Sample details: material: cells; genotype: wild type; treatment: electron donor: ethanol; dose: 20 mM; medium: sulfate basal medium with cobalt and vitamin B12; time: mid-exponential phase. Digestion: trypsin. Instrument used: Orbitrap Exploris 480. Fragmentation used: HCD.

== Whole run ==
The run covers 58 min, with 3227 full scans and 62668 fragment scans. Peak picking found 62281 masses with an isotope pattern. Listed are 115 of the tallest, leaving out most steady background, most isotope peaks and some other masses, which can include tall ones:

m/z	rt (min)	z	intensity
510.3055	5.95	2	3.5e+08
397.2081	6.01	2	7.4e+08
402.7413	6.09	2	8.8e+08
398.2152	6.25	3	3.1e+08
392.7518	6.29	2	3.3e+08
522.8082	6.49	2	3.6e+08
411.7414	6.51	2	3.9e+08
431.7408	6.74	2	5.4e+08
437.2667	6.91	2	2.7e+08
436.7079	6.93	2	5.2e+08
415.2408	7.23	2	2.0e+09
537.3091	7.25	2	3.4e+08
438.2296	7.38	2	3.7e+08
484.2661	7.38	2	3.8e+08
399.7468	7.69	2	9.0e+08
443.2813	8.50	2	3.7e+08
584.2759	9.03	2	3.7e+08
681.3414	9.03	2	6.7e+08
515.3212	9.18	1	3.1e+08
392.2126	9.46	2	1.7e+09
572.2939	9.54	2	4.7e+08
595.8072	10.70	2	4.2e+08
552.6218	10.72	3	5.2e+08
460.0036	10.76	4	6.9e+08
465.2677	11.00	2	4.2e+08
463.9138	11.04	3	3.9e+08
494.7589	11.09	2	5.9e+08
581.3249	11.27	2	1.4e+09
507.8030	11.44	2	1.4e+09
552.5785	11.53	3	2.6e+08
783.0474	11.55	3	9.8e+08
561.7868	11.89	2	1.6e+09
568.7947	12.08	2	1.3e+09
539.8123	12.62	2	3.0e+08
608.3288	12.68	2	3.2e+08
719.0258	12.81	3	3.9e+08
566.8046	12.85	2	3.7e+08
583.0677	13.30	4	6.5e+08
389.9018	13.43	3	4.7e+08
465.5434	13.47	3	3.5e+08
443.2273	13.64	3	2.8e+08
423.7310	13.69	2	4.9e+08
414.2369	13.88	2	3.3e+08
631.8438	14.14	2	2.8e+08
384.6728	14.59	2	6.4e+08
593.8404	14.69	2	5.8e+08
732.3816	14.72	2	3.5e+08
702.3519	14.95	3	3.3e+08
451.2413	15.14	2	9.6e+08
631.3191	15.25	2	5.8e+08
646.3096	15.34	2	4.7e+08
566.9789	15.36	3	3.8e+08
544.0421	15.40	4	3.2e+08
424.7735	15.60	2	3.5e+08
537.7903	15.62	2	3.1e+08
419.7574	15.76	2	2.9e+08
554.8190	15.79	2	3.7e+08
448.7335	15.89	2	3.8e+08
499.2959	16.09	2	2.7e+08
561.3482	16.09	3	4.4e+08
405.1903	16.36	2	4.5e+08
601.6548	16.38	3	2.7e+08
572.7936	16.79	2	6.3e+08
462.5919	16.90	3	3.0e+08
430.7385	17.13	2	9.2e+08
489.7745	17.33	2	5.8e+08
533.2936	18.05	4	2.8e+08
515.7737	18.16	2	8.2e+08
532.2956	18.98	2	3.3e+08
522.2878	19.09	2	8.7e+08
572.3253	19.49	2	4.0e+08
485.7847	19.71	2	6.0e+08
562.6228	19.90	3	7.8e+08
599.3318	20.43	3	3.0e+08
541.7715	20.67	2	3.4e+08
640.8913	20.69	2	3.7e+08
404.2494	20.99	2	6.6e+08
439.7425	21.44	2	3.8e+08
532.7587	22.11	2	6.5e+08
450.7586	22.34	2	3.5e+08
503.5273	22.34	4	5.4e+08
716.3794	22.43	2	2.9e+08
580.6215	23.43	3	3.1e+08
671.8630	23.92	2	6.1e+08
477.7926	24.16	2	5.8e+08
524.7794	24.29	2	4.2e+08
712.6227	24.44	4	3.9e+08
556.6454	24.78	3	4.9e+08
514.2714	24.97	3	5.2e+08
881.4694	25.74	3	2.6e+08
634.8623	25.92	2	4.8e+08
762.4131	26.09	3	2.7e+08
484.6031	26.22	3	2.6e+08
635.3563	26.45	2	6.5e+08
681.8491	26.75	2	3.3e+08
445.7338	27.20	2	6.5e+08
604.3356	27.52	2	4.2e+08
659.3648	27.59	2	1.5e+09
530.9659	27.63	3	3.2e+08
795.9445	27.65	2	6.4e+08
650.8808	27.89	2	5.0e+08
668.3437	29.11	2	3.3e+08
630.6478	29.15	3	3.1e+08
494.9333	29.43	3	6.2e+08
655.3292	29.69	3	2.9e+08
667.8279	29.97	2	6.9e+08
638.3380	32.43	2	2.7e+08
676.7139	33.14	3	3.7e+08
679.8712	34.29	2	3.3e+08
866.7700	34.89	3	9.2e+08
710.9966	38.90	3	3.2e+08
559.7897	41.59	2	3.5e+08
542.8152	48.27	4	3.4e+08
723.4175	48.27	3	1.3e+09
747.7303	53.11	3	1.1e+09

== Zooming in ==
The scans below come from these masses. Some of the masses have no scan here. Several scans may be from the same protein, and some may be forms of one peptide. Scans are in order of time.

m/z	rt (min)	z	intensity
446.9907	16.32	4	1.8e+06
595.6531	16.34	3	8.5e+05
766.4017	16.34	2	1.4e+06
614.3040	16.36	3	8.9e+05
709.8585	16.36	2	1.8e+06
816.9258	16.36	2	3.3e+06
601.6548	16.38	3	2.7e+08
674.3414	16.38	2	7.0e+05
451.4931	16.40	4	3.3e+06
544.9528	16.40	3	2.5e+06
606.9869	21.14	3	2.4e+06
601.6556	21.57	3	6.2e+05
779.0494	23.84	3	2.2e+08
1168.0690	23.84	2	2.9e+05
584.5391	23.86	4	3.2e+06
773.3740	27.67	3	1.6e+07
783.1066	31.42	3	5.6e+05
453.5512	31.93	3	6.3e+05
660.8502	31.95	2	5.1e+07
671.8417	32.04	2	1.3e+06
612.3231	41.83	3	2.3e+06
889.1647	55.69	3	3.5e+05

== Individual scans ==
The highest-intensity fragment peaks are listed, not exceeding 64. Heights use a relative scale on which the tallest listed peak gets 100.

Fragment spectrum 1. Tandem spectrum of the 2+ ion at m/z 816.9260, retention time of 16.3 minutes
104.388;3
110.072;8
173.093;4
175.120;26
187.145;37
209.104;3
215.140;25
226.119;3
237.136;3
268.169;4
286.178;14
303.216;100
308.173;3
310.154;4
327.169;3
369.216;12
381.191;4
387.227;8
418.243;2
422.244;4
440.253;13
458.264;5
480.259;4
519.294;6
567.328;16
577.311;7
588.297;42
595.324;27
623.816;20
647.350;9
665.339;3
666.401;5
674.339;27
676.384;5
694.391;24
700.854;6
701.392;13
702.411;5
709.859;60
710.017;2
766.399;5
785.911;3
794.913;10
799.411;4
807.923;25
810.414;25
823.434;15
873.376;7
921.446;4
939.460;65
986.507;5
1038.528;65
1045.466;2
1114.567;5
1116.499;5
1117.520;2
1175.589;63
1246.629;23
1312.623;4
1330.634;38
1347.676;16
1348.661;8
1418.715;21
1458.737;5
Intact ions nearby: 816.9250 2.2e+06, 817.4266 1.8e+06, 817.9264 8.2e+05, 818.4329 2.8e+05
Plausible peptides:
1) TIATAHVEYQTDKR [firm]
Fragment assignments: y(2) = 303.216 | y(8) = 1038.528 | y(7) = 939.460 | y(9) = 1175.589 | y(12)++ = 709.859 | y(9)++ = 588.297 | b(12) = 1330.634 | a(2) = 187.145 | b(6) = 595.324 | y(11)++ = 674.339 | y(1) = 175.120 | y(6) = 810.414 | precursor-H2O++ = 807.923 | b(2) = 215.140 | b(7) = 694.391 | y(10) = 1246.629 | y(12) = 1418.715 | y(10)++ = 623.816 | a(6) = 567.328 | y(11) = 1347.676 | b(8) = 823.434 | b(3) = 286.178 | b(5)-H2O = 440.253 | b(4)-H2O = 369.216 | y(5) = 647.350 | immonium H = 110.072 | b(4) = 387.227 | b(6)-H2O = 577.311 | y(4) = 519.294 | y(12)-H2O++ = 700.854 | b(9) = 986.507 | a(7) = 666.401 | b(5) = 458.264 | y(13)++ = 766.399 | b(13) = 1458.737 | b(7)-H2O = 676.384 | b(10) = 1114.567 | AT internal = 173.093 | b(12)-H2O = 1312.623 | b(3)-H2O = 268.169 | ATAH internal = 381.191 | TAH internal = 310.154 | y(7)-H2O = 921.446 | y(11)-H2O++ = 665.339 | HV internal = 237.136 | AH internal = 209.104 | AHV internal = 308.173 | y(3) = 418.243

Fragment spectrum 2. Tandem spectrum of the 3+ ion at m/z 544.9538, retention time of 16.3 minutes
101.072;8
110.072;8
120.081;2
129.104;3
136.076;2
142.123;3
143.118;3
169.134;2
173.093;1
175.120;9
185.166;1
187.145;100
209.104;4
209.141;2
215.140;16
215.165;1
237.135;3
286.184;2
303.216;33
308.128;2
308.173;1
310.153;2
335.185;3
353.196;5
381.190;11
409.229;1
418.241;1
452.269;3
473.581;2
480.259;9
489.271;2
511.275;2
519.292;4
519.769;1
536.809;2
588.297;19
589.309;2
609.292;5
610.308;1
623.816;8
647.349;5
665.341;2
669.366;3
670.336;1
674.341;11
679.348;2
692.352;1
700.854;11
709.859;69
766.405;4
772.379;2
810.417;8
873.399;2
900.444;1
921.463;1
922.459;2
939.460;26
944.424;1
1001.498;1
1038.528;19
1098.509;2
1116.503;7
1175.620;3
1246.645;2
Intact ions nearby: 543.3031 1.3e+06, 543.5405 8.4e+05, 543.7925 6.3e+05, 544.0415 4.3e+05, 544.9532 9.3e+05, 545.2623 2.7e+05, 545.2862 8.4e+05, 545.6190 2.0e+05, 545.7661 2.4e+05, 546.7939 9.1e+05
The same neutral mass as scan 1, at another charge and at about the same time. Recurring here: scan 1's y(6), y(7), y(8), y(9)++, y(10)++, y(11)++, y(12)++ and y(13)++.
Plausible peptides:
1) TIATAHVEYQTDKR [firm]
Fragment assignments: a(2) = 187.145 | y(12)++ = 709.859 | y(2) = 303.216 | y(7) = 939.460 | y(9)++ = 588.297 | y(8) = 1038.528 | b(2) = 215.140 | y(11)++ = 674.341 | y(12)-H2O++ = 700.854 | ATAH internal = 381.190 | y(1) = 175.120 | y(10)++ = 623.816 | y(6) = 810.417 | immonium H = 110.072 | immonium Q = 101.072 | y(5) = 647.349 | y(13)++ = 766.405 | y(4) = 519.292 | AH internal = 209.104 | HV internal = 237.135 | immonium Y = 136.076 | HV-CO internal = 209.141 | y(11)-H2O++ = 665.341 | TAH internal = 310.153 | AHV internal = 308.173 | AT internal = 173.093 | y(8)++ = 519.769 | y(3) = 418.241

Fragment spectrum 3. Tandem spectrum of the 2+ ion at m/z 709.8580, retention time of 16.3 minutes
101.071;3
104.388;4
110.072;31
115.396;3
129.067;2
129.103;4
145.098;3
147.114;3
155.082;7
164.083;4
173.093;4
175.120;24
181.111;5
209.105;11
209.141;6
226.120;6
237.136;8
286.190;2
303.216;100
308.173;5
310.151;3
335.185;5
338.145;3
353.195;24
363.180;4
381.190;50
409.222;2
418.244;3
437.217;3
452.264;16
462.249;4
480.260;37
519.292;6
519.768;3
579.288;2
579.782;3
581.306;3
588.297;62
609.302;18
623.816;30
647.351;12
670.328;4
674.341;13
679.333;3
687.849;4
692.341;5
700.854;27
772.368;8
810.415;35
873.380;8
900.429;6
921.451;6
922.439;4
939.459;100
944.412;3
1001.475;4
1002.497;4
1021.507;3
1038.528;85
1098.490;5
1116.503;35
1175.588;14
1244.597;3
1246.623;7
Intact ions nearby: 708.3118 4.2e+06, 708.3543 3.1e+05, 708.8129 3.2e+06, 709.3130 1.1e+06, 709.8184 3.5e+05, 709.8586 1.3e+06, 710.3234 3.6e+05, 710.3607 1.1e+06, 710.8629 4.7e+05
Compared with scan 1, this peptide measures about 214.14 Da lighter. The two peak together, so the shorter may have broken off the longer in the ion source. Shared peaks include scan 1's y(6), y(7), y(8), y(9), y(9)++, y(10), y(10)++ and y(11)++. Moved by the same mass: that scan's b(4) to 173.093 (b(2) here), b(6) to 381.190 (b(4) here), b(7) to 480.260 (b(5) here), b(8) to 609.302 (b(6) here), b(9) to 772.368 (b(7) here).
Plausible peptides:
1) ATAHVEYQTDKR [firm]
Fragment assignments: y(2) = 303.216 | y(7) = 939.459 | y(8) = 1038.528 | y(9)++ = 588.297 | b(4) = 381.190 | b(5) = 480.260 | b(10) = 1116.503 | y(6) = 810.415 | immonium H = 110.072 | y(10)++ = 623.816 | precursor-H2O++ = 700.854 | a(4) = 353.195 | y(1) = 175.120 | b(6) = 609.302 | a(5) = 452.264 | y(9) = 1175.588 | y(11)++ = 674.341 | y(5) = 647.351 | AH internal = 209.105 | b(7) = 772.368 | HV internal = 237.136 | y(10) = 1246.623 | b(2)-H2O = 155.082 | y(4) = 519.292 | y(7)-H2O = 921.451 | b(3)-H2O = 226.120 | b(8) = 900.429 | HV-CO internal = 209.141 | b(10)-H2O = 1098.490 | AH-CO internal = 181.111 | AHV internal = 308.173 | y(7)-NH3 = 922.439 | b(2) = 173.093 | b(5)-H2O = 462.249 | b(4)-H2O = 363.180 | b(9) = 1001.475 | y(3) = 418.244 | AHVE internal = 437.217 | a(2) = 145.098 | b(11) = 1244.597 | y(9)-NH3++ = 579.782 | TAH internal = 310.151 | y(8)++ = 519.768 | a(6) = 581.306 | immonium Q = 101.071 | y(8)-NH3 = 1021.507 | TAHV internal = 409.222 | y(2)-NH3 = 286.190 | y(9)-H2O++ = 579.288

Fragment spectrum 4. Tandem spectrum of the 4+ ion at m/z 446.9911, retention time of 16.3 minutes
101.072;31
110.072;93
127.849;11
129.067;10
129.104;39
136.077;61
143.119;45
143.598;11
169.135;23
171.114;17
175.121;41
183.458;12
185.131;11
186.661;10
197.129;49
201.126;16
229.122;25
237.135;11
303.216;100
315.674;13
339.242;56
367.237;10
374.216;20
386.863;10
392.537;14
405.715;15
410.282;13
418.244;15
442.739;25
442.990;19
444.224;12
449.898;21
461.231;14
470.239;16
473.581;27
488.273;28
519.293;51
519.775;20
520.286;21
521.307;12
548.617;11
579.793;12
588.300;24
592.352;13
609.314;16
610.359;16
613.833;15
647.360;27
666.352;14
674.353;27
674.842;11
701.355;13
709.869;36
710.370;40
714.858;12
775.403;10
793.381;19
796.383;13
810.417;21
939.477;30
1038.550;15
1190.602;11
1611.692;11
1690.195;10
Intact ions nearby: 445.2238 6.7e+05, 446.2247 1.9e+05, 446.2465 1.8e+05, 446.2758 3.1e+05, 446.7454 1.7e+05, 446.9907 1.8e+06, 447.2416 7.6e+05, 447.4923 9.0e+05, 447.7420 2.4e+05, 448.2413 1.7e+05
Relative to scan 2, this peptide measures about 152.10 Da heavier. The peaks in common include that scan's y(5), y(6), y(7), y(8), y(8)++, y(9)++, y(11)++ and y(12)++. Moved by the same mass: scan 2's b(2) to 367.237 (b(4) here).
Plausible peptides:
1) GIT[-18.0106]IATAHVEYQTDKR [good]
Fragment assignments: y(2) = 303.216 | immonium H = 110.072 | immonium Y = 136.077 | a(4) = 339.242 | y(4) = 519.293 | IT[-18.0106] internal = 197.129 | a(2) = 143.119 | y(1) = 175.121 | y(12)++ isotope = 710.370 | y(12)++ = 709.869 | immonium Q = 101.072 | y(7) = 939.477 | b(10)++ = 488.273 | y(5) = 647.360 | y(12)+++ = 473.581 | y(11)++ = 674.353 | VE internal = 229.122 | precursor-NH3++++ = 442.739 | y(9)++ = 588.300 | IT[-18.0106]-CO internal = 169.135 | y(11)+++ = 449.898 | y(6) = 810.417 | b(8)++ = 374.216 | y(8)++ = 519.775 | y(6)-NH3 = 793.381 | precursor-NH3++++ isotope = 442.990 | b(2) = 171.114 | y(7)++ = 470.239 | VE-CO internal = 201.126 | b(7) = 610.359 | y(3) = 418.244 | y(6)++ = 405.715 | y(8) = 1038.550 | y(9)+++ = 392.537 | y(7)-H2O++ = 461.231 | y(12)-NH3++ = 701.355 | y(5)-NH3++ = 315.674 | b(7)-H2O = 592.352 | y(9)-NH3++ = 579.793 | b(6)-H2O = 521.307 | HV internal = 237.135 | y(2)-NH3++ = 143.598 | IA internal = 185.131 | b(4) = 367.237

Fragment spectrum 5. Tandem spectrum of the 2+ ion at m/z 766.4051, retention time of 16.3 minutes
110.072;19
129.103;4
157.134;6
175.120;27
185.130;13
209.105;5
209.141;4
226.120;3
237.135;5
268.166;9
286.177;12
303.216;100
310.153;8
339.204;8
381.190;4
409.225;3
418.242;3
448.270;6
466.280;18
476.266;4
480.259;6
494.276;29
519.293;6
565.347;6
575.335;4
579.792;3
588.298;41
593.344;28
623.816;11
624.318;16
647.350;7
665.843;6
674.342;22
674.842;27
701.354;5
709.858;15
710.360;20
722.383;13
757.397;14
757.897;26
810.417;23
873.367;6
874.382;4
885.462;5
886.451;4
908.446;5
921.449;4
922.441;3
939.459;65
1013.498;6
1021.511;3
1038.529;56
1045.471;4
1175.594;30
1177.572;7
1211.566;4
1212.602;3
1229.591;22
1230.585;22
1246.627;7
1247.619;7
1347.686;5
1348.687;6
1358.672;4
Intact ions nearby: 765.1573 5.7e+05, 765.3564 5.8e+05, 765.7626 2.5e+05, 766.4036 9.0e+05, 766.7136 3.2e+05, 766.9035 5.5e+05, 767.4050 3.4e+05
Compared with scan 1, the neutral mass is about 101.04 Da lighter. The two peak together, so the shorter may have broken off the longer in the ion source. The peaks in common include that scan's y(8), y(9), y(9)++, y(10), y(10)++, y(11), y(11)++ and y(12)++. Shifted by that mass: scan 1's b(3) to 185.130 (b(2) here), b(4) to 286.177 (b(3) here), b(6) to 494.276 (b(5) here), b(7) to 593.344 (b(6) here), b(8) to 722.383 (b(7) here).
Plausible peptides:
1) IATAHVEYQTDKR [firm]
Fragment assignments: y(2) = 303.216 | y(7) = 939.459 | y(8) = 1038.529 | y(9)++ = 588.298 | y(9) = 1175.594 | b(5) = 494.276 | b(6) = 593.344 | y(11)++ isotope = 674.842 | y(1) = 175.120 | precursor-NH3++ = 757.897 | y(6) = 810.417 | y(11)++ = 674.342 | b(11) isotope = 1230.585 | b(11) = 1229.591 | y(12)++ isotope = 710.360 | immonium H = 110.072 | a(5) = 466.280 | y(10)++ isotope = 624.318 | y(12)++ = 709.858 | precursor-H2O++ = 757.397 | b(2) = 185.130 | b(7) = 722.383 | b(3) = 286.177 | y(10)++ = 623.816 | b(3)-H2O = 268.166 | b(4)-H2O = 339.204 | TAH internal = 310.153 | y(10) = 1246.627 | y(5) = 647.350 | a(6) = 565.347 | a(2) = 157.134 | y(4) = 519.293 | y(11) isotope = 1348.687 | HV internal = 237.135 | AH internal = 209.105 | y(11) = 1347.686 | y(12)-NH3++ = 701.354 | b(8) = 885.462 | ATAH internal = 381.190 | b(6)-H2O = 575.335 | HV-CO internal = 209.141 | b(11)-H2O = 1211.566 | y(7)-H2O = 921.449 | b(5)-H2O = 476.266 | y(7)-NH3 = 922.441 | y(3) = 418.242 | TAHV internal = 409.225 | y(8)-NH3 = 1021.511

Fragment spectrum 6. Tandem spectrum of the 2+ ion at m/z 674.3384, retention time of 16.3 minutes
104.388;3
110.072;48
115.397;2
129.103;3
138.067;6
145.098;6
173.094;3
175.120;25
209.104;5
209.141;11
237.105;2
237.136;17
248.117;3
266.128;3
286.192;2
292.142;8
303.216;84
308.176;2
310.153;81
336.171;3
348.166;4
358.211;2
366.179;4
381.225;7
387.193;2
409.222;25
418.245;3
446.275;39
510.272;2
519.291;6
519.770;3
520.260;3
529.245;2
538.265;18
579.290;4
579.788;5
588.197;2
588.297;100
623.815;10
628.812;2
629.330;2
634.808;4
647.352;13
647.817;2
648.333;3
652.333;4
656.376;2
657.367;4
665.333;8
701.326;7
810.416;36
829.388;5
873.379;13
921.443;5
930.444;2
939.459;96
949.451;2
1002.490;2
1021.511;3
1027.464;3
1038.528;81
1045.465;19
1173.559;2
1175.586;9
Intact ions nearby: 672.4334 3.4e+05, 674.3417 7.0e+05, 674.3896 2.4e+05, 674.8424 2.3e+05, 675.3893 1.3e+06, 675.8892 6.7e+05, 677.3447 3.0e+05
Against scan 3, the neutral mass is about 71.04 Da lighter. The two peak together, so the shorter may have broken off the longer in the ion source. Shared peaks include scan 3's y(5), y(6), y(7), y(8), y(8)++, y(9), y(9)++ and y(10)++. Moved by the same mass: that scan's b(4) to 310.153 (b(3) here), b(5) to 409.222 (b(4) here), b(6) to 538.265 (b(5) here), b(7) to 701.326 (b(6) here), b(8) to 829.388 (b(7) here).
Plausible peptides:
1) TAHVEYQTDKR [firm]
Fragment assignments: y(9)++ = 588.297 | y(7) = 939.459 | y(2) = 303.216 | y(8) = 1038.528 | b(3) = 310.153 | immonium H = 110.072 | y(6) = 810.416 | y(1) = 175.120 | b(4) = 409.222 | b(9) = 1045.465 | b(5) = 538.265 | HV internal = 237.136 | y(5) = 647.352 | HV-CO internal = 209.141 | y(10)++ = 623.815 | y(9) = 1175.586 | b(3)-H2O = 292.142 | precursor-H2O++ = 665.333 | a(4) = 381.225 | b(6) = 701.326 | a(2) = 145.098 | y(4) = 519.291 | y(7)-H2O = 921.443 | y(9)-NH3++ = 579.788 | b(7) = 829.388 | AH internal = 209.104 | HVE internal = 366.179 | HVE-H2O internal = 348.166 | y(9)-H2O++ = 579.290 | b(5)-H2O = 520.260 | y(8)++ = 519.770 | b(2) = 173.094 | y(3) = 418.245 | a(5) = 510.272 | AHV internal = 308.176 | y(2)-NH3 = 286.192 | HVEY internal = 529.245 | b(10) = 1173.559 | b(8) = 930.444

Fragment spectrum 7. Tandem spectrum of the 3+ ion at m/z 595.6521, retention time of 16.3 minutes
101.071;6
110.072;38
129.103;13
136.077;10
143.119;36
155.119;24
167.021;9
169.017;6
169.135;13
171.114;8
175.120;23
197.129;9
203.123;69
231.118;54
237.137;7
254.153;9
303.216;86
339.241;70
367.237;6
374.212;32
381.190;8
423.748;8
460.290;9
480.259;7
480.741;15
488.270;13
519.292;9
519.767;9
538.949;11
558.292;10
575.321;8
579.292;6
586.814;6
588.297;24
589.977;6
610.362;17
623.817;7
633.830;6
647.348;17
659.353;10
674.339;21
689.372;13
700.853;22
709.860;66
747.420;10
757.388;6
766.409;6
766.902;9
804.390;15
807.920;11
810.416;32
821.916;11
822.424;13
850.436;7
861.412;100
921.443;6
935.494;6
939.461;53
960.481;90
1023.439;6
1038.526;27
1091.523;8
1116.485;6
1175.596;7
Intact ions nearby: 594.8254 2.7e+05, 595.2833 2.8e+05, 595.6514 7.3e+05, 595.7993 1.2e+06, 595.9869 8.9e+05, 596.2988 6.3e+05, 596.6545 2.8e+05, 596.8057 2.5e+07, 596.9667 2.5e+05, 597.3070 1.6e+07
The same neutral mass as scan 4, in a different charge state and at about the same time. Shared peaks include that scan's y(5), y(6), y(7), y(8), y(8)++, y(9)++, y(11)++ and y(12)++.
Plausible peptides:
1) GIT[-18.0106]IATAHVEYQTDKR [good]
Fragment assignments: y(2) = 303.216 | a(4) = 339.241 | y(12)++ = 709.860 | y(7) = 939.461 | immonium H = 110.072 | a(2) = 143.119 | b(8)++ = 374.212 | y(6) = 810.416 | y(8) = 1038.526 | y(9)++ = 588.297 | y(1) = 175.120 | y(12)-H2O++ = 700.853 | y(11)++ = 674.339 | y(5) = 647.348 | b(7) = 610.362 | b(10)++ = 488.270 | IT[-18.0106]-CO internal = 169.135 | y(14)++ = 807.920 | y(14)+++ = 538.949 | immonium Y = 136.077 | b(8) = 747.420 | y(4) = 519.292 | IT[-18.0106] internal = 197.129 | y(8)++ = 519.767 | b(3) = 254.153 | b(9)++ = 423.748 | ATAH internal = 381.190 | b(2) = 171.114 | y(9) = 1175.596 | HV internal = 237.137 | y(10)++ = 623.817 | y(13)++ = 766.409 | y(9)-H2O++ = 579.292 | precursor-NH3+++ = 589.977 | immonium Q = 101.071 | y(13)-H2O++ = 757.388 | b(12)++ = 633.830 | b(4) = 367.237 | y(7)-H2O = 921.443

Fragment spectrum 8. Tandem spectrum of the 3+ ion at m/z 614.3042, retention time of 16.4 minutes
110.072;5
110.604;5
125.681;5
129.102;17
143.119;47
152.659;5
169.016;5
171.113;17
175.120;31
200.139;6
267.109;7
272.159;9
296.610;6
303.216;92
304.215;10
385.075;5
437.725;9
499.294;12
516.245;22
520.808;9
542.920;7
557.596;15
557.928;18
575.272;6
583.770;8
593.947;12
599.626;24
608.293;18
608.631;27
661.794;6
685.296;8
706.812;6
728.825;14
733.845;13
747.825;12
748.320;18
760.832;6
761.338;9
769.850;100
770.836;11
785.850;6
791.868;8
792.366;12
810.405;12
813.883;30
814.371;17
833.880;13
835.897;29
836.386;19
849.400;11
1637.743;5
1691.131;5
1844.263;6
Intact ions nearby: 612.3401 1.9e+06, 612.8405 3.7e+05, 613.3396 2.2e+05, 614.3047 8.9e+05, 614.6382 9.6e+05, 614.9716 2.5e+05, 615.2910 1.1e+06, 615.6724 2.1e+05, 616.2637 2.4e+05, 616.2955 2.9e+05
Plausible peptides:
1) GITIATAHVEYQTDKR + a calcium ion in place of two protons (+37.947 Da) (site open) [tentative]
Fragment assignments: b(14)++ = 769.850 | y(2) = 303.216 | a(2) = 143.119 | y(1) = 175.120 | y(14)++ = 835.897 | precursor-NH3+++ = 608.631 | b(10)++ = 516.245 | precursor-H2O+++ = 608.293 | y(14)+++ isotope = 557.928 | b(2) = 171.113 | y(14)+++ = 557.596 | y(12)++ = 728.825 | b(15)++ = 833.880 | y(6) = 810.405 | b(14)-NH3++ = 761.338 | b(3) = 272.159 | b(14)-H2O++ = 760.832 | b(12)++ = 661.794 | immonium H = 110.072

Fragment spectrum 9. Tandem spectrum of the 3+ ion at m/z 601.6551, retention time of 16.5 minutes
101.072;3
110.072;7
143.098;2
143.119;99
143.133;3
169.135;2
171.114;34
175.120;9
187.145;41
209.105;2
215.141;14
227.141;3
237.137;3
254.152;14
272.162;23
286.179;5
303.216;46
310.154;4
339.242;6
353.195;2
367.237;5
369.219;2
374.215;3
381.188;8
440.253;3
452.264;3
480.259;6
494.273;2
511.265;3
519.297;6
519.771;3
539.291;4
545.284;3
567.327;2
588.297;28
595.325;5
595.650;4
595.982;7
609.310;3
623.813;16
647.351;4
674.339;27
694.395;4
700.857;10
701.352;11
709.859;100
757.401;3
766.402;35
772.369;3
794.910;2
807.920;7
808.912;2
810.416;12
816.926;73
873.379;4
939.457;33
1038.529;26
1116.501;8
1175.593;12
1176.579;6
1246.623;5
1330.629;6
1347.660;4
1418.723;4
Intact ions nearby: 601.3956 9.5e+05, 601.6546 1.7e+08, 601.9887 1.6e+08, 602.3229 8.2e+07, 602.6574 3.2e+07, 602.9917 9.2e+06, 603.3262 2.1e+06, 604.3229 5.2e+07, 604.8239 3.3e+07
Against scan 4, this peptide measures about 18.01 Da heavier. The peaks in common include that scan's y(5), y(6), y(7), y(8), y(8)++, y(9)++, y(11)++ and y(12)++.
Plausible peptides:
1) GITIATAHVEYQTDKR [firm]
Fragment assignments: y(12)++ = 709.859 | a(2) = 143.119 | y(14)++ = 816.926 | y(2) = 303.216 | IT-CO internal = 187.145 | y(13)++ = 766.402 | b(2) = 171.114 | y(7) = 939.457 | y(9)++ = 588.297 | y(11)++ = 674.339 | y(8) = 1038.529 | b(3) = 272.162 | y(10)++ = 623.813 | b(3)-H2O = 254.152 | IT internal = 215.141 | y(6) = 810.416 | y(9) = 1175.593 | y(12)-NH3++ = 701.352 | y(12)-H2O++ = 700.857 | y(1) = 175.120 | ATAH internal = 381.188 | precursor-NH3+++ = 595.982 | immonium H = 110.072 | y(14)-H2O++ = 807.920 | y(4) = 519.297 | y(10) = 1246.623 | b(4)-H2O = 367.237 | TIA internal = 286.179 | precursor-H2O+++ = 595.650 | y(5) = 647.351 | TAH internal = 310.154 | y(12) = 1418.723 | y(13)-H2O++ = 757.401 | y(8)++ = 519.771 | HV internal = 237.137 | immonium Q = 101.072 | b(8)-H2O++ = 374.215 | AH internal = 209.105

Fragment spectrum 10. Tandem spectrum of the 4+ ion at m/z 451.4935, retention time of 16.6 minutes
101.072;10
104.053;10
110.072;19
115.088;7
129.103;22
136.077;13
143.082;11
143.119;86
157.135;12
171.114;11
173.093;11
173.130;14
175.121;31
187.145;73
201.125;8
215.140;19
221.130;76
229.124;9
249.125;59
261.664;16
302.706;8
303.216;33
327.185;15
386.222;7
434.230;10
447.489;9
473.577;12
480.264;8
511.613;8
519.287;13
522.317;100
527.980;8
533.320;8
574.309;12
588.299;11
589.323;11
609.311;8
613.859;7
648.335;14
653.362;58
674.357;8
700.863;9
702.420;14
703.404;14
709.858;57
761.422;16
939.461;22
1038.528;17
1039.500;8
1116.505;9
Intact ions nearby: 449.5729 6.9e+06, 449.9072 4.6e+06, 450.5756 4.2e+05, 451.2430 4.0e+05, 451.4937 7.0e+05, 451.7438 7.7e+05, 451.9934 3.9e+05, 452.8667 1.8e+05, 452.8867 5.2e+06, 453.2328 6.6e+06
The same neutral mass as scan 9, in a different charge state and at about the same time. The peaks in common include scan 9's b(2), y(1), y(2), y(4), y(7), y(8), y(9)++ and y(12)++.
Plausible peptides:
1) GITIATAHVEYQTDKR [firm]
Fragment assignments: a(2) = 143.119 | y(12)++ = 709.858 | y(2) = 303.216 | y(1) = 175.121 | y(7) = 939.461 | immonium H = 110.072 | y(8) = 1038.528 | immonium Y = 136.077 | y(4) = 519.287 | y(12)+++ = 473.577 | b(2) = 171.114 | y(9)++ = 588.299 | immonium Q = 101.072 | y(12)-H2O++ = 700.863

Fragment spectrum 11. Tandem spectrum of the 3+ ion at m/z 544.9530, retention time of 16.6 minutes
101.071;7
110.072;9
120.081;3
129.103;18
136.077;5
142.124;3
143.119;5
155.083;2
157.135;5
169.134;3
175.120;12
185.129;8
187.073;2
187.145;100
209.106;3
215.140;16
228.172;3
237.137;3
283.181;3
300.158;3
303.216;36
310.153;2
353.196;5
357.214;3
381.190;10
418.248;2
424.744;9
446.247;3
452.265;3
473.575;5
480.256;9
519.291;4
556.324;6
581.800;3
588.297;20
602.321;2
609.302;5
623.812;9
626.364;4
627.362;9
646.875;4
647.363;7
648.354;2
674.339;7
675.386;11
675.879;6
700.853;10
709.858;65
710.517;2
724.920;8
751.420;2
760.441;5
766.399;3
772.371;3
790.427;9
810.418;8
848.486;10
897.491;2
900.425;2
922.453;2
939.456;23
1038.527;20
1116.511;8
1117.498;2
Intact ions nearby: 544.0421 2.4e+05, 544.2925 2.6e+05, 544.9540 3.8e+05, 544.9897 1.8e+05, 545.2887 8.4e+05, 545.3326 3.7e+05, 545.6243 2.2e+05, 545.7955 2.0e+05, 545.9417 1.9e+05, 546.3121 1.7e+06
The same neutral mass as scan 1, at another charge and at about the same time. The peaks in common include that scan's y(6), y(7), y(8), y(9)++, y(10)++, y(11)++, y(12)++ and y(13)++.
Plausible peptides:
1) TIATAHVEYQTDKR [firm]
Fragment assignments: a(2) = 187.145 | y(12)++ = 709.858 | y(2) = 303.216 | y(7) = 939.456 | y(8) = 1038.527 | y(9)++ = 588.297 | b(2) = 215.140 | y(1) = 175.120 | ATAH internal = 381.190 | y(12)-H2O++ = 700.853 | immonium H = 110.072 | y(10)++ = 623.812 | y(6) = 810.418 | IA internal = 185.129 | y(11)++ = 674.339 | immonium Q = 101.071 | immonium Y = 136.077 | IA-CO internal = 157.135 | y(12)+++ = 473.575 | y(4) = 519.291 | HV internal = 237.137 | y(13)++ = 766.399 | IATA internal = 357.214 | AH internal = 209.106 | TAH internal = 310.153 | y(3) = 418.248

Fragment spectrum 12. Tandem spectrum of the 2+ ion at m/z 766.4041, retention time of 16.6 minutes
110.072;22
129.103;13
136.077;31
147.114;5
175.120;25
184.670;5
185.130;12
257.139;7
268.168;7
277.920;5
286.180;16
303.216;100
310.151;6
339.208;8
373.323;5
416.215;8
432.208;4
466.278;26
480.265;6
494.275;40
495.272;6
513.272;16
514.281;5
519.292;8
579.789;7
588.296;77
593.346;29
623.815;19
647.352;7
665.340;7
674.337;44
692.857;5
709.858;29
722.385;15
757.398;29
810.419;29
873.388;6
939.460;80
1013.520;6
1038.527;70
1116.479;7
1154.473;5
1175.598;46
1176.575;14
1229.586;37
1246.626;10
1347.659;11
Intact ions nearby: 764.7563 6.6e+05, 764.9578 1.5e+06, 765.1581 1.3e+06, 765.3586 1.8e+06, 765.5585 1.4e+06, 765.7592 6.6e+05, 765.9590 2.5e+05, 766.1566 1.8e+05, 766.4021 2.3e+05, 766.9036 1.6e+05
Same precursor as scan 5 and at about the same time. The peaks in common include scan 5's y(8), y(9), y(9)++, y(10), y(10)++, y(11), y(11)++ and y(12)++.
Plausible peptides:
1) IATAHVEYQTDKR [firm]
Fragment assignments: y(2) = 303.216 | y(7) = 939.460 | y(9)++ = 588.296 | y(8) = 1038.527 | y(9) = 1175.598 | y(11)++ = 674.337 | b(5) = 494.275 | b(11) = 1229.586 | immonium Y = 136.077 | y(12)++ = 709.858 | y(6) = 810.419 | precursor-H2O++ = 757.398 | b(6) = 593.346 | a(5) = 466.278 | y(1) = 175.120 | immonium H = 110.072 | y(10)++ = 623.815 | b(3) = 286.180 | b(7) = 722.385 | b(2) = 185.130 | y(11) = 1347.659 | y(10) = 1246.626 | y(4) = 519.292 | b(4)-H2O = 339.208 | y(5) = 647.352 | y(9)-NH3++ = 579.789 | b(3)-H2O = 268.168 | y(11)-H2O++ = 665.340 | b(9) = 1013.520 | TAH internal = 310.151

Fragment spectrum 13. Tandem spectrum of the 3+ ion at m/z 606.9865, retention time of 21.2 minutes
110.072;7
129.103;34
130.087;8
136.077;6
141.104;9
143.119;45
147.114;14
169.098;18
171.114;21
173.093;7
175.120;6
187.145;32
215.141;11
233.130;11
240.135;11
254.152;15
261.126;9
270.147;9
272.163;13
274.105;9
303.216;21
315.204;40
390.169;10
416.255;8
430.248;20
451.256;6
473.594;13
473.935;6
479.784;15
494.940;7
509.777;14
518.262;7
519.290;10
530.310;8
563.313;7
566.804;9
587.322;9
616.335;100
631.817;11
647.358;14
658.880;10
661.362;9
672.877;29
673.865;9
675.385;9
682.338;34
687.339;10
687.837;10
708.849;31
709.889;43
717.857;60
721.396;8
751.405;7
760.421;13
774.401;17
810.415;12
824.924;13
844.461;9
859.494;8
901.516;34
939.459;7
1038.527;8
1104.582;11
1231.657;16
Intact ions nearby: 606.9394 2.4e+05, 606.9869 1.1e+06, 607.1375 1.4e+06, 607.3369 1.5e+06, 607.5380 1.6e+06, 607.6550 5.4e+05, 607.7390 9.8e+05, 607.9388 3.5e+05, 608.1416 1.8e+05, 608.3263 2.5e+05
Against scan 10, the neutral mass is about 15.99 Da heavier. Shared peaks include that scan's b(2), y(1), y(2), y(4), y(7) and y(8). Moved by the same mass, divided by the ion's charge: scan 10's y(12)++ to 717.857.
Plausible peptides:
1) GITIATAH[+15.9949]VEYQTDKR [fair]
Fragment assignments: y(12)++ = 717.857 | a(2) = 143.119 | y(11)++ = 682.338 | y(12)-H2O++ = 708.849 | b(2) = 171.114 | y(2) = 303.216 | y(13)++ = 774.401 | b(3)-H2O = 254.152 | b(3) = 272.163 | y(14)++ = 824.924 | y(6) = 810.415 | y(10)++ = 631.817 | y(4) = 519.290 | y(8) = 1038.527 | y(7) = 939.459 | immonium H = 110.072 | y(1) = 175.120 | immonium Y = 136.077

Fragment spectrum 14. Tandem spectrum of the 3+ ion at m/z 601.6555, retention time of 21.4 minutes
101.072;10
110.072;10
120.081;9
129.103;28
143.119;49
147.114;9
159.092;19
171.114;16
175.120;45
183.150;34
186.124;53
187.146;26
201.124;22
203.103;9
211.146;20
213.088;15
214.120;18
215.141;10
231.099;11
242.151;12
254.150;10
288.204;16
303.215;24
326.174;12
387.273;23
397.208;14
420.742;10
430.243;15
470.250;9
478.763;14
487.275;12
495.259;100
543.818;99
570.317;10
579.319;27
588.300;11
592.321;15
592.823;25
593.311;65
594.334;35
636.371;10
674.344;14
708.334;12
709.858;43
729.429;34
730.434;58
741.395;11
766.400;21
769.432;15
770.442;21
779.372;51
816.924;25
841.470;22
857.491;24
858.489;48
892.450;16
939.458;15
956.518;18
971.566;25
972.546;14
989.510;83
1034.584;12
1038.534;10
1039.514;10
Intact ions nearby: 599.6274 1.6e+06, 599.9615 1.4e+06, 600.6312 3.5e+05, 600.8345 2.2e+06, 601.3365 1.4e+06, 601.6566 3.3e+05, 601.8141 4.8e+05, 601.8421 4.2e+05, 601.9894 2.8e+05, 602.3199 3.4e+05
The same neutral mass as scan 10, in a different charge state, but 5 min later. Shared peaks include that scan's b(2), y(1), y(2), y(7), y(8), y(9)++ and y(12)++.
Plausible peptides:
1) GITIATAHVEYQTDKR [firm]
Fragment assignments: a(2) = 143.119 | y(1) = 175.120 | y(12)++ = 709.858 | y(14)++ = 816.924 | y(2) = 303.215 | y(13)++ = 766.400 | b(2) = 171.114 | y(7) = 939.458 | y(11)++ = 674.344 | y(9)++ = 588.300 | immonium H = 110.072 | immonium Q = 101.072 | b(3)-H2O = 254.150 | y(8) = 1038.534

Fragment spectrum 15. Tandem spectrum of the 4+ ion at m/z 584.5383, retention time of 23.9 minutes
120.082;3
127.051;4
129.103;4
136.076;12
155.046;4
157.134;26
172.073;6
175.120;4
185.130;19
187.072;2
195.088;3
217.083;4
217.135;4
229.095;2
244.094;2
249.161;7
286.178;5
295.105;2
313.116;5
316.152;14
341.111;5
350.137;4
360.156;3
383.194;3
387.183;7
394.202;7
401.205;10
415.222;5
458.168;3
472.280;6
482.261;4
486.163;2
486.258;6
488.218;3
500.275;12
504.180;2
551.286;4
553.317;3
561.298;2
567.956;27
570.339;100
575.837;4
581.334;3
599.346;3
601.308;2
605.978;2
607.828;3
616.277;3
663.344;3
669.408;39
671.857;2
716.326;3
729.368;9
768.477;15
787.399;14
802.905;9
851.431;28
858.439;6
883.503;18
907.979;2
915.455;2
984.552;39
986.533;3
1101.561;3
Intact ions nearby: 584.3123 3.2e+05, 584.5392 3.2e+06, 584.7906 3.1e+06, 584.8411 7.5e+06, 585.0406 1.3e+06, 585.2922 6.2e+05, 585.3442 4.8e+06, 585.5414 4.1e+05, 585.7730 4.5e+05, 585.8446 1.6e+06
Plausible peptides:
1) GNGEYIPFDQIDKAPEEKER [firm]
Fragment assignments: y(14)++ = 851.431 | y(14)+++ = 567.956 | y(6) = 787.399 | immonium Y = 136.076 | y(12)++ = 729.368 | y(13)++ = 802.905 | y(6)++ = 394.202 | y(7) = 858.439 | b(2) = 172.073 | b(4)-NH3 = 341.111 | GEY internal = 350.137 | y(1) = 175.120 | y(9)++ = 551.286 | b(2)-NH3 = 155.046 | PFDQID internal = 716.326 | y(11)-NH3++ = 663.344 | PFDQ internal = 488.218 | immonium F = 120.082 | y(9) = 1101.561 | PFD internal = 360.156 | y(8) = 986.533 | y(10)++ = 607.828 | b(6)-H2O = 616.277 | b(3) = 229.095 | y(11)++ = 671.857 | b(5)-NH3 = 504.180 | y(15)++ = 907.979 | y(4) = 561.298
Apparently also in the isolation window: AITDVVPGQIR/2 at m/z 584.84, with b(2) = 185.130 | b(3) = 286.178 | b(4) = 401.205 | b(5) = 500.275 | y(5) = 570.339 | b(6) = 599.346 | y(6) = 669.408 | y(7) = 768.477 | y(8) = 883.503 | y(9) = 984.552

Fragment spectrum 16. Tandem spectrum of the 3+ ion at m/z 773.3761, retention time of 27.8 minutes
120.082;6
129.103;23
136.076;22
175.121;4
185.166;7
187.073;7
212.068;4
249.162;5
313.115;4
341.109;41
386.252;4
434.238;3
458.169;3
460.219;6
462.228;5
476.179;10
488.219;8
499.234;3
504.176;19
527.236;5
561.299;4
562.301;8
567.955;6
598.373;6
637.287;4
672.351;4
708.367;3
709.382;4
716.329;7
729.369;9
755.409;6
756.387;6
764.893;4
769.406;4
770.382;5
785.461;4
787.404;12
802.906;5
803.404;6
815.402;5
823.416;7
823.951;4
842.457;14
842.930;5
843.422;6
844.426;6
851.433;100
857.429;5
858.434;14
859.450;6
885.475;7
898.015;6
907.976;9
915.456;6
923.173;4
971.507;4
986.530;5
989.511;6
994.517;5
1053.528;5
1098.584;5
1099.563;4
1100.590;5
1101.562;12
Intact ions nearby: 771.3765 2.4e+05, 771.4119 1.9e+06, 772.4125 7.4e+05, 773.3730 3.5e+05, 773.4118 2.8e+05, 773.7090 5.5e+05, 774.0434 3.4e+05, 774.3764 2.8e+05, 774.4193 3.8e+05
Against scan 15, this peptide measures about 17.02 Da lighter. The peaks in common include scan 15's y(6), y(7), y(8), y(9), y(12)++, y(13)++, y(14)++ and y(15)++.
Plausible peptides:
1) GN[-17.0265]GEYIPFDQIDKAPEEKER [fair]
Fragment assignments: y(14)++ = 851.433 | b(4) = 341.109 | immonium Y = 136.076 | b(5) = 504.176 | y(7) = 858.434 | y(9) = 1101.562 | y(6) = 787.404 | a(5) = 476.179 | y(15)++ = 907.976 | y(12)++ = 729.369 | PFDQ internal = 488.219 | GE internal = 187.073 | PFDQID internal = 716.329 | y(16)++ = 989.511 | y(13)++ isotope = 803.404 | immonium F = 120.082 | y(8) = 986.530 | y(13)++ = 802.906 | y(6)-NH3 = 770.382 | y(14)-NH3++ = 842.930 | b(3) = 212.068 | y(4) = 561.299 | a(4) = 313.115 | y(1) = 175.121

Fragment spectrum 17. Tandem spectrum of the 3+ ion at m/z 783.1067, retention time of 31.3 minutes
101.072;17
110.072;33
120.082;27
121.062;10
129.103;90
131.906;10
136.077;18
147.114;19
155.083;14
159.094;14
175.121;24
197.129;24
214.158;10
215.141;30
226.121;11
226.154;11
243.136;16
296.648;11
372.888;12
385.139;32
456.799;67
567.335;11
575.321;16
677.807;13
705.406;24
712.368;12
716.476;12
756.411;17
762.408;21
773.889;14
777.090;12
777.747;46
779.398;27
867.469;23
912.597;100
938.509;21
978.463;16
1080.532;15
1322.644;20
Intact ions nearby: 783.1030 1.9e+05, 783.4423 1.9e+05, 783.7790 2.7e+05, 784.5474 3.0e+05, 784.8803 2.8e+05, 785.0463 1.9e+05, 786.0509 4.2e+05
Plausible peptides:
1) ELLSKYGFPGDDIPVIKGSALK [good]
Fragment assignments: y(9) = 912.597 | y(1)-H2O = 129.103 | y(9)++ = 456.799 | PGDD internal = 385.139 | a(2) = 215.141 | immonium F = 120.082 | y(14)++ = 705.406 | b(8) = 938.509 | b(12) = 1322.644 | y(1) = 147.114 | immonium Y = 136.077 | b(2) = 243.136 | precursor-H2O+++ = 777.090 | y(7) = 716.476

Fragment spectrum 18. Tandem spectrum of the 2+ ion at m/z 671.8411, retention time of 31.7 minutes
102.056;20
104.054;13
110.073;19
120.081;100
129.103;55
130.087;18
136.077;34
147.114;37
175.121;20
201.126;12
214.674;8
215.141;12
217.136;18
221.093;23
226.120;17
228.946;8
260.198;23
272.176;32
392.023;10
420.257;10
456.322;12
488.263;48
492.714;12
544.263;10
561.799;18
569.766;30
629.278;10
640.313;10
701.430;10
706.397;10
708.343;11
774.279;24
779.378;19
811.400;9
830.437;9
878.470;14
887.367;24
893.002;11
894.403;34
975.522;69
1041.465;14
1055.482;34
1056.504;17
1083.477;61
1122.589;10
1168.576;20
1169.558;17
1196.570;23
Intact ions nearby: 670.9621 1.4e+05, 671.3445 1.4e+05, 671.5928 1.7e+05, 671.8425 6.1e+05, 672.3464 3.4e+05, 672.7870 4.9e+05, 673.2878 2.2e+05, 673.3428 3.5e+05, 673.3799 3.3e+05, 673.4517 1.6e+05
Plausible peptides:
1) YGFPGDDIPVIK, carrying a sodium ion in place of a proton (+21.982 Da) at an undetermined site [good]
Fragment assignments: immonium F = 120.081 | y(9) = 975.522 | b(10) = 1083.477 | y(1)-H2O = 129.103 | y(9)++ = 488.263 | y(1) = 147.114 | immonium Y = 136.077 | b(7) = 774.279 | b(8) = 887.367 | y(2) = 260.198 | b(11) = 1196.570 | b(2) = 221.093 | a(11) = 1168.576 | y(1)-NH3 = 130.087 | y(10)++ = 561.799 | y(8) = 878.470 | y(4) = 456.322 | y(10) = 1122.589

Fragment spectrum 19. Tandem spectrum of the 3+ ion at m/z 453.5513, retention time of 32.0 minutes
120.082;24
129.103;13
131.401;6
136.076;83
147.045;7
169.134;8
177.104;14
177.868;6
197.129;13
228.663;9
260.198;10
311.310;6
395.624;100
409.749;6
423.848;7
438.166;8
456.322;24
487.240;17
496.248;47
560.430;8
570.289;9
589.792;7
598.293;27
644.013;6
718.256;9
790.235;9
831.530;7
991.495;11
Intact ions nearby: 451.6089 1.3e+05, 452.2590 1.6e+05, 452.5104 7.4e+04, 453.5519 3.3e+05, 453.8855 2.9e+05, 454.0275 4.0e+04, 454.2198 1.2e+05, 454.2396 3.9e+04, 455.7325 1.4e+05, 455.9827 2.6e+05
Plausible peptides:
1) YGFPGDDIPVIK plus a calcium ion in place of two protons (+37.947 Da), site not determined [tentative]
Fragment assignments: immonium Y = 136.076 | y(9)++ = 496.248 | y(11)++ = 598.293 | y(4) = 456.322 | immonium F = 120.082 | y(9)-H2O++ = 487.240 | y(1)-H2O = 129.103 | PV internal = 197.129 | y(9) = 991.495 | y(2) = 260.198 | y(4)++ = 228.663 | b(7) = 790.235 | PV-CO internal = 169.134

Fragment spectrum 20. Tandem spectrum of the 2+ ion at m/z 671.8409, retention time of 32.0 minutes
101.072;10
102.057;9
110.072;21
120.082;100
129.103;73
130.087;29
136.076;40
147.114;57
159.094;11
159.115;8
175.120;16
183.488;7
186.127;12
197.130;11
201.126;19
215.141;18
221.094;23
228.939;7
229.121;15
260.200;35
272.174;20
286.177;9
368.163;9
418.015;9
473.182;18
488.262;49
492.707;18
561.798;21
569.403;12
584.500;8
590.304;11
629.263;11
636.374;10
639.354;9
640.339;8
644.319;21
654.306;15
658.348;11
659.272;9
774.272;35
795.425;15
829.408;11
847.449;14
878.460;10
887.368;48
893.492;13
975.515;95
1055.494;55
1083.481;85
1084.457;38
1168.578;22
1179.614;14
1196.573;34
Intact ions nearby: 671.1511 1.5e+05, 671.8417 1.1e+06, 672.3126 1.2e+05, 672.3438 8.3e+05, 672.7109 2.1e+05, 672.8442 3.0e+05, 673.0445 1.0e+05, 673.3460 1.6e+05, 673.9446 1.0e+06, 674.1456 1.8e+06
The same precursor as scan 18 and at about the same time. A modification may sit on another residue here, which would move the fragments between the two sites. Recurring here: that scan's b(10), b(11), y(1), y(2), y(8), y(9), y(9)++ and y(10)++.
Plausible peptides:
1) YGFPGDDIPVIK with a sodium ion in place of a proton (+21.982 Da) (unlocalised) [good]
Fragment assignments: immonium F = 120.082 | y(9) = 975.515 | b(10) = 1083.481 | y(1)-H2O = 129.103 | y(1) = 147.114 | a(10) = 1055.494 | y(9)++ = 488.262 | b(8) = 887.368 | immonium Y = 136.076 | b(7) = 774.272 | y(2) = 260.200 | b(11) = 1196.573 | y(1)-NH3 = 130.087 | b(2) = 221.094 | a(11) = 1168.578 | y(10)++ = 561.798 | DI-CO internal = 201.126 | DI internal = 229.121 | y(11) = 1179.614 | y(5) = 569.403 | PV internal = 197.130 | y(11)++ = 590.304 | y(8) = 878.460 | b(3) = 368.163

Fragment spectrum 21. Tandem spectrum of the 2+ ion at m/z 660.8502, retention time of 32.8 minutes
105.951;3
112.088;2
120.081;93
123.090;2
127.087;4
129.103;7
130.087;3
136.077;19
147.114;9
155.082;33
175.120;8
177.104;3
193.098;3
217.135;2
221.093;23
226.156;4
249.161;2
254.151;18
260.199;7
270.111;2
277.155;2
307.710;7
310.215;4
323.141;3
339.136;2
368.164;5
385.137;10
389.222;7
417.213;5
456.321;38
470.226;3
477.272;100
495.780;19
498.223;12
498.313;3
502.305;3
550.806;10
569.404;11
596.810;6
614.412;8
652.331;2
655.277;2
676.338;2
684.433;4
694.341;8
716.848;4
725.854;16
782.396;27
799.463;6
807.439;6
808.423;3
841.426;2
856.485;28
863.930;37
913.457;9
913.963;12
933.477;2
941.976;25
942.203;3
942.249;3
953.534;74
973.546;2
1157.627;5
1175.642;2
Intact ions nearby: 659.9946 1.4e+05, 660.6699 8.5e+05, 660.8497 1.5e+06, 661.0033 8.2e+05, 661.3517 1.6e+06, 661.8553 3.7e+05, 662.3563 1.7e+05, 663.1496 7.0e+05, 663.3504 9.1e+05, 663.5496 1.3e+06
Compared with scan 20, the neutral mass is about 21.98 Da lighter. Recurring here: scan 20's b(2), b(3), y(1), y(2) and y(5). Shifted by that mass, divided by the ion's charge: scan 20's y(8) to 856.485, y(9) to 953.534, y(9)++ to 477.272, y(10)++ to 550.806, y(11) to 1157.627.
Plausible peptides:
1) YGFPGDDIPVIK [firm]
Fragment assignments: y(9)++ = 477.272 | immonium F = 120.081 | y(9) = 953.534 | y(4) = 456.321 | PG internal = 155.082 | y(8) = 856.485 | b(2) = 221.093 | immonium Y = 136.077 | PGDDI internal = 498.223 | y(5) = 569.404 | y(10)++ = 550.806 | PGDD internal = 385.137 | y(1) = 147.114 | y(1)-H2O = 129.103 | y(2) = 260.199 | y(7) = 799.463 | y(11) = 1157.627 | b(3) = 368.164 | PG-CO internal = 127.087 | y(6) = 684.433 | IPV internal = 310.215 | y(1)-NH3 = 130.087 | a(2) = 193.098 | precursor-NH3++ = 652.331 | PGD internal = 270.111

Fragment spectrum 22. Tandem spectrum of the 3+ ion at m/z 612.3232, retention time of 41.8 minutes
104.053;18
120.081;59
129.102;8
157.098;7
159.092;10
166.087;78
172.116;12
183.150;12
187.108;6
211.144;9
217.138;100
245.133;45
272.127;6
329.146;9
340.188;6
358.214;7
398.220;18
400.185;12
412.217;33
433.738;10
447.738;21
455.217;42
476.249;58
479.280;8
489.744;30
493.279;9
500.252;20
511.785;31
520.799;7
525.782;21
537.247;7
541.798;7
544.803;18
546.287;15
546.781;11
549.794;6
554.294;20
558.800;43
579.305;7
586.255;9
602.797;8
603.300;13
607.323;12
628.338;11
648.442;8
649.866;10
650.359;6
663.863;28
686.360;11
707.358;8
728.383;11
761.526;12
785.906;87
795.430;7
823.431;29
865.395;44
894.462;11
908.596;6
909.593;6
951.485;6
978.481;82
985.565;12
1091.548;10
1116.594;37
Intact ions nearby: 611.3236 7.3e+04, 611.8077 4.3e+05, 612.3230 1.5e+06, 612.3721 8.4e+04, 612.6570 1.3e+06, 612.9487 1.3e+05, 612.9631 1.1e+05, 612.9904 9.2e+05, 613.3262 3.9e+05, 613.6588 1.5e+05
Plausible peptides:
1) RDIDKPFLMPIEDVF [firm]
Fragment assignments: b(13)++ = 785.906 | y(1) = 166.087 | immonium F = 120.081 | b(9)++ = 558.800 | PIED internal = 455.217 | b(9) = 1116.594 | b(11)++ = 663.863 | b(4) = 500.252 | immonium M = 104.053 | b(8) = 985.565 | b(10)++ = 607.323 | b(5) = 628.338 | b(12)++ = 728.383 | b(8)++ = 493.279 | PFL internal = 358.214 | b(9)-H2O++ = 549.794 | PIE internal = 340.188

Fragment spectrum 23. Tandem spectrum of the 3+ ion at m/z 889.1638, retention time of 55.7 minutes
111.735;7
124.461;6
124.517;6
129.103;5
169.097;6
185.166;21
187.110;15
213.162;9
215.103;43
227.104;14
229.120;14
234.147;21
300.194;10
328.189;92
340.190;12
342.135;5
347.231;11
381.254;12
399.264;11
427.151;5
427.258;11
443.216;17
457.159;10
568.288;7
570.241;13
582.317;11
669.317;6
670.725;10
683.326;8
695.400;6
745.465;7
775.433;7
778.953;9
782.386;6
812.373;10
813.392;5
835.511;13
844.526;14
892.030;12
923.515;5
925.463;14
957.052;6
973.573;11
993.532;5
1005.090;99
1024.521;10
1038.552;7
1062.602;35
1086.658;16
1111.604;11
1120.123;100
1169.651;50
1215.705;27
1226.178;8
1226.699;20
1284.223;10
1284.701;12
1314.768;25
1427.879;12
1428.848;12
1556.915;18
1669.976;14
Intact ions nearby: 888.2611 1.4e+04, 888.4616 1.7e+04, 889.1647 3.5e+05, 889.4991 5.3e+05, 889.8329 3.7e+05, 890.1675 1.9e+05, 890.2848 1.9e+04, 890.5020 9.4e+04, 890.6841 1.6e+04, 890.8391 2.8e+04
Plausible peptides:
1) VDLVDDPELLELVELEVRELLSK [firm]
Fragment assignments: y(19)++ = 1120.123 | y(17)++ = 1005.090 | b(3) = 328.189 | y(20)++ = 1169.651 | b(2) = 215.103 | y(18)++ = 1062.602 | y(10) = 1215.705 | y(11) = 1314.768 | LV-CO internal = 185.166 | y(2) = 234.147 | y(13) = 1556.915 | DLVD internal = 443.216 | y(9) = 1086.658 | a(2) = 187.110 | y(14) = 1669.976 | y(7) = 844.526 | DL internal = 229.120 | PE internal = 227.104 | y(15)++ = 892.030 | PEL internal = 340.190 | b(4) = 427.258 | y(3) = 347.231 | y(8) = 973.573 | y(19)-NH3++ = 1111.604 | a(4) = 399.264 | PELLE internal = 582.317 | a(3) = 300.194 | DDPE internal = 457.159 | LV internal = 213.162 | y(13)++ = 778.953 | y(21)++ = 1226.178 | y(6) = 745.465 | PELLEL internal = 695.400 | y(1)-H2O = 129.103

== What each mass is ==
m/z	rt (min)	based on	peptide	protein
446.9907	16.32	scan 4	GIT[-18.0106]IATAHVEYQTDKR	tuf
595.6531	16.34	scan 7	GIT[-18.0106]IATAHVEYQTDKR	tuf
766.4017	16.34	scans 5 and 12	IATAHVEYQTDKR	tuf
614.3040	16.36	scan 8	GITIATAHVEYQTDKR with a calcium ion in place of two protons (+37.947 Da); the site is not settled (only a guess)	tuf, if the peptide is right
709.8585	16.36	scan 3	ATAHVEYQTDKR	tuf
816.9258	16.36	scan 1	TIATAHVEYQTDKR	tuf
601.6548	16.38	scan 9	GITIATAHVEYQTDKR	tuf
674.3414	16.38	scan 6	TAHVEYQTDKR	tuf
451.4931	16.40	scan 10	GITIATAHVEYQTDKR	tuf
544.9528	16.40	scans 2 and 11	TIATAHVEYQTDKR	tuf
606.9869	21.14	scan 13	GITIATAH[+15.9949]VEYQTDKR (uncertain)	tuf, if the peptide is right
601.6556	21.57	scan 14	GITIATAHVEYQTDKR	tuf
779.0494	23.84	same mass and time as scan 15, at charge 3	GNGEYIPFDQIDKAPEEKER	tuf
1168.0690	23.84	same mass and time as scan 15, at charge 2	GNGEYIPFDQIDKAPEEKER	tuf
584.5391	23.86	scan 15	GNGEYIPFDQIDKAPEEKER	tuf
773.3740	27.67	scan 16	GN[-17.0265]GEYIPFDQIDKAPEEKER (uncertain)	tuf, if the peptide is right
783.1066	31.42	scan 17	ELLSKYGFPGDDIPVIKGSALK	tuf
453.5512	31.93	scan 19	YGFPGDDIPVIK + a calcium ion in place of two protons (+37.947 Da) (site open) (only a guess)	tuf, if the peptide is right
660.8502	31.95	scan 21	YGFPGDDIPVIK	tuf
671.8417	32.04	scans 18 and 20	YGFPGDDIPVIK, carrying a sodium ion in place of a proton (+21.982 Da) at an undetermined site	tuf
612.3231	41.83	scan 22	RDIDKPFLMPIEDVF	tuf
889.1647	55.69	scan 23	VDLVDDPELLELVELEVRELLSK	tuf

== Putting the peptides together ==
- Scans 1, 2, 3, 4, 5, 6, 7, 9, 10, 11, 12, 14, 15, 17, 18, 20, 21, 22 and 23: 10 peptides of Elongation factor Tu (tuf, A0A4P6HN18, Solidesulfovibrio carbinolicus). These scans cover residues 40-75, 138-177 and 208-222 of its 397 residues. Scans 8, 13, 16 and 19 may belong here too.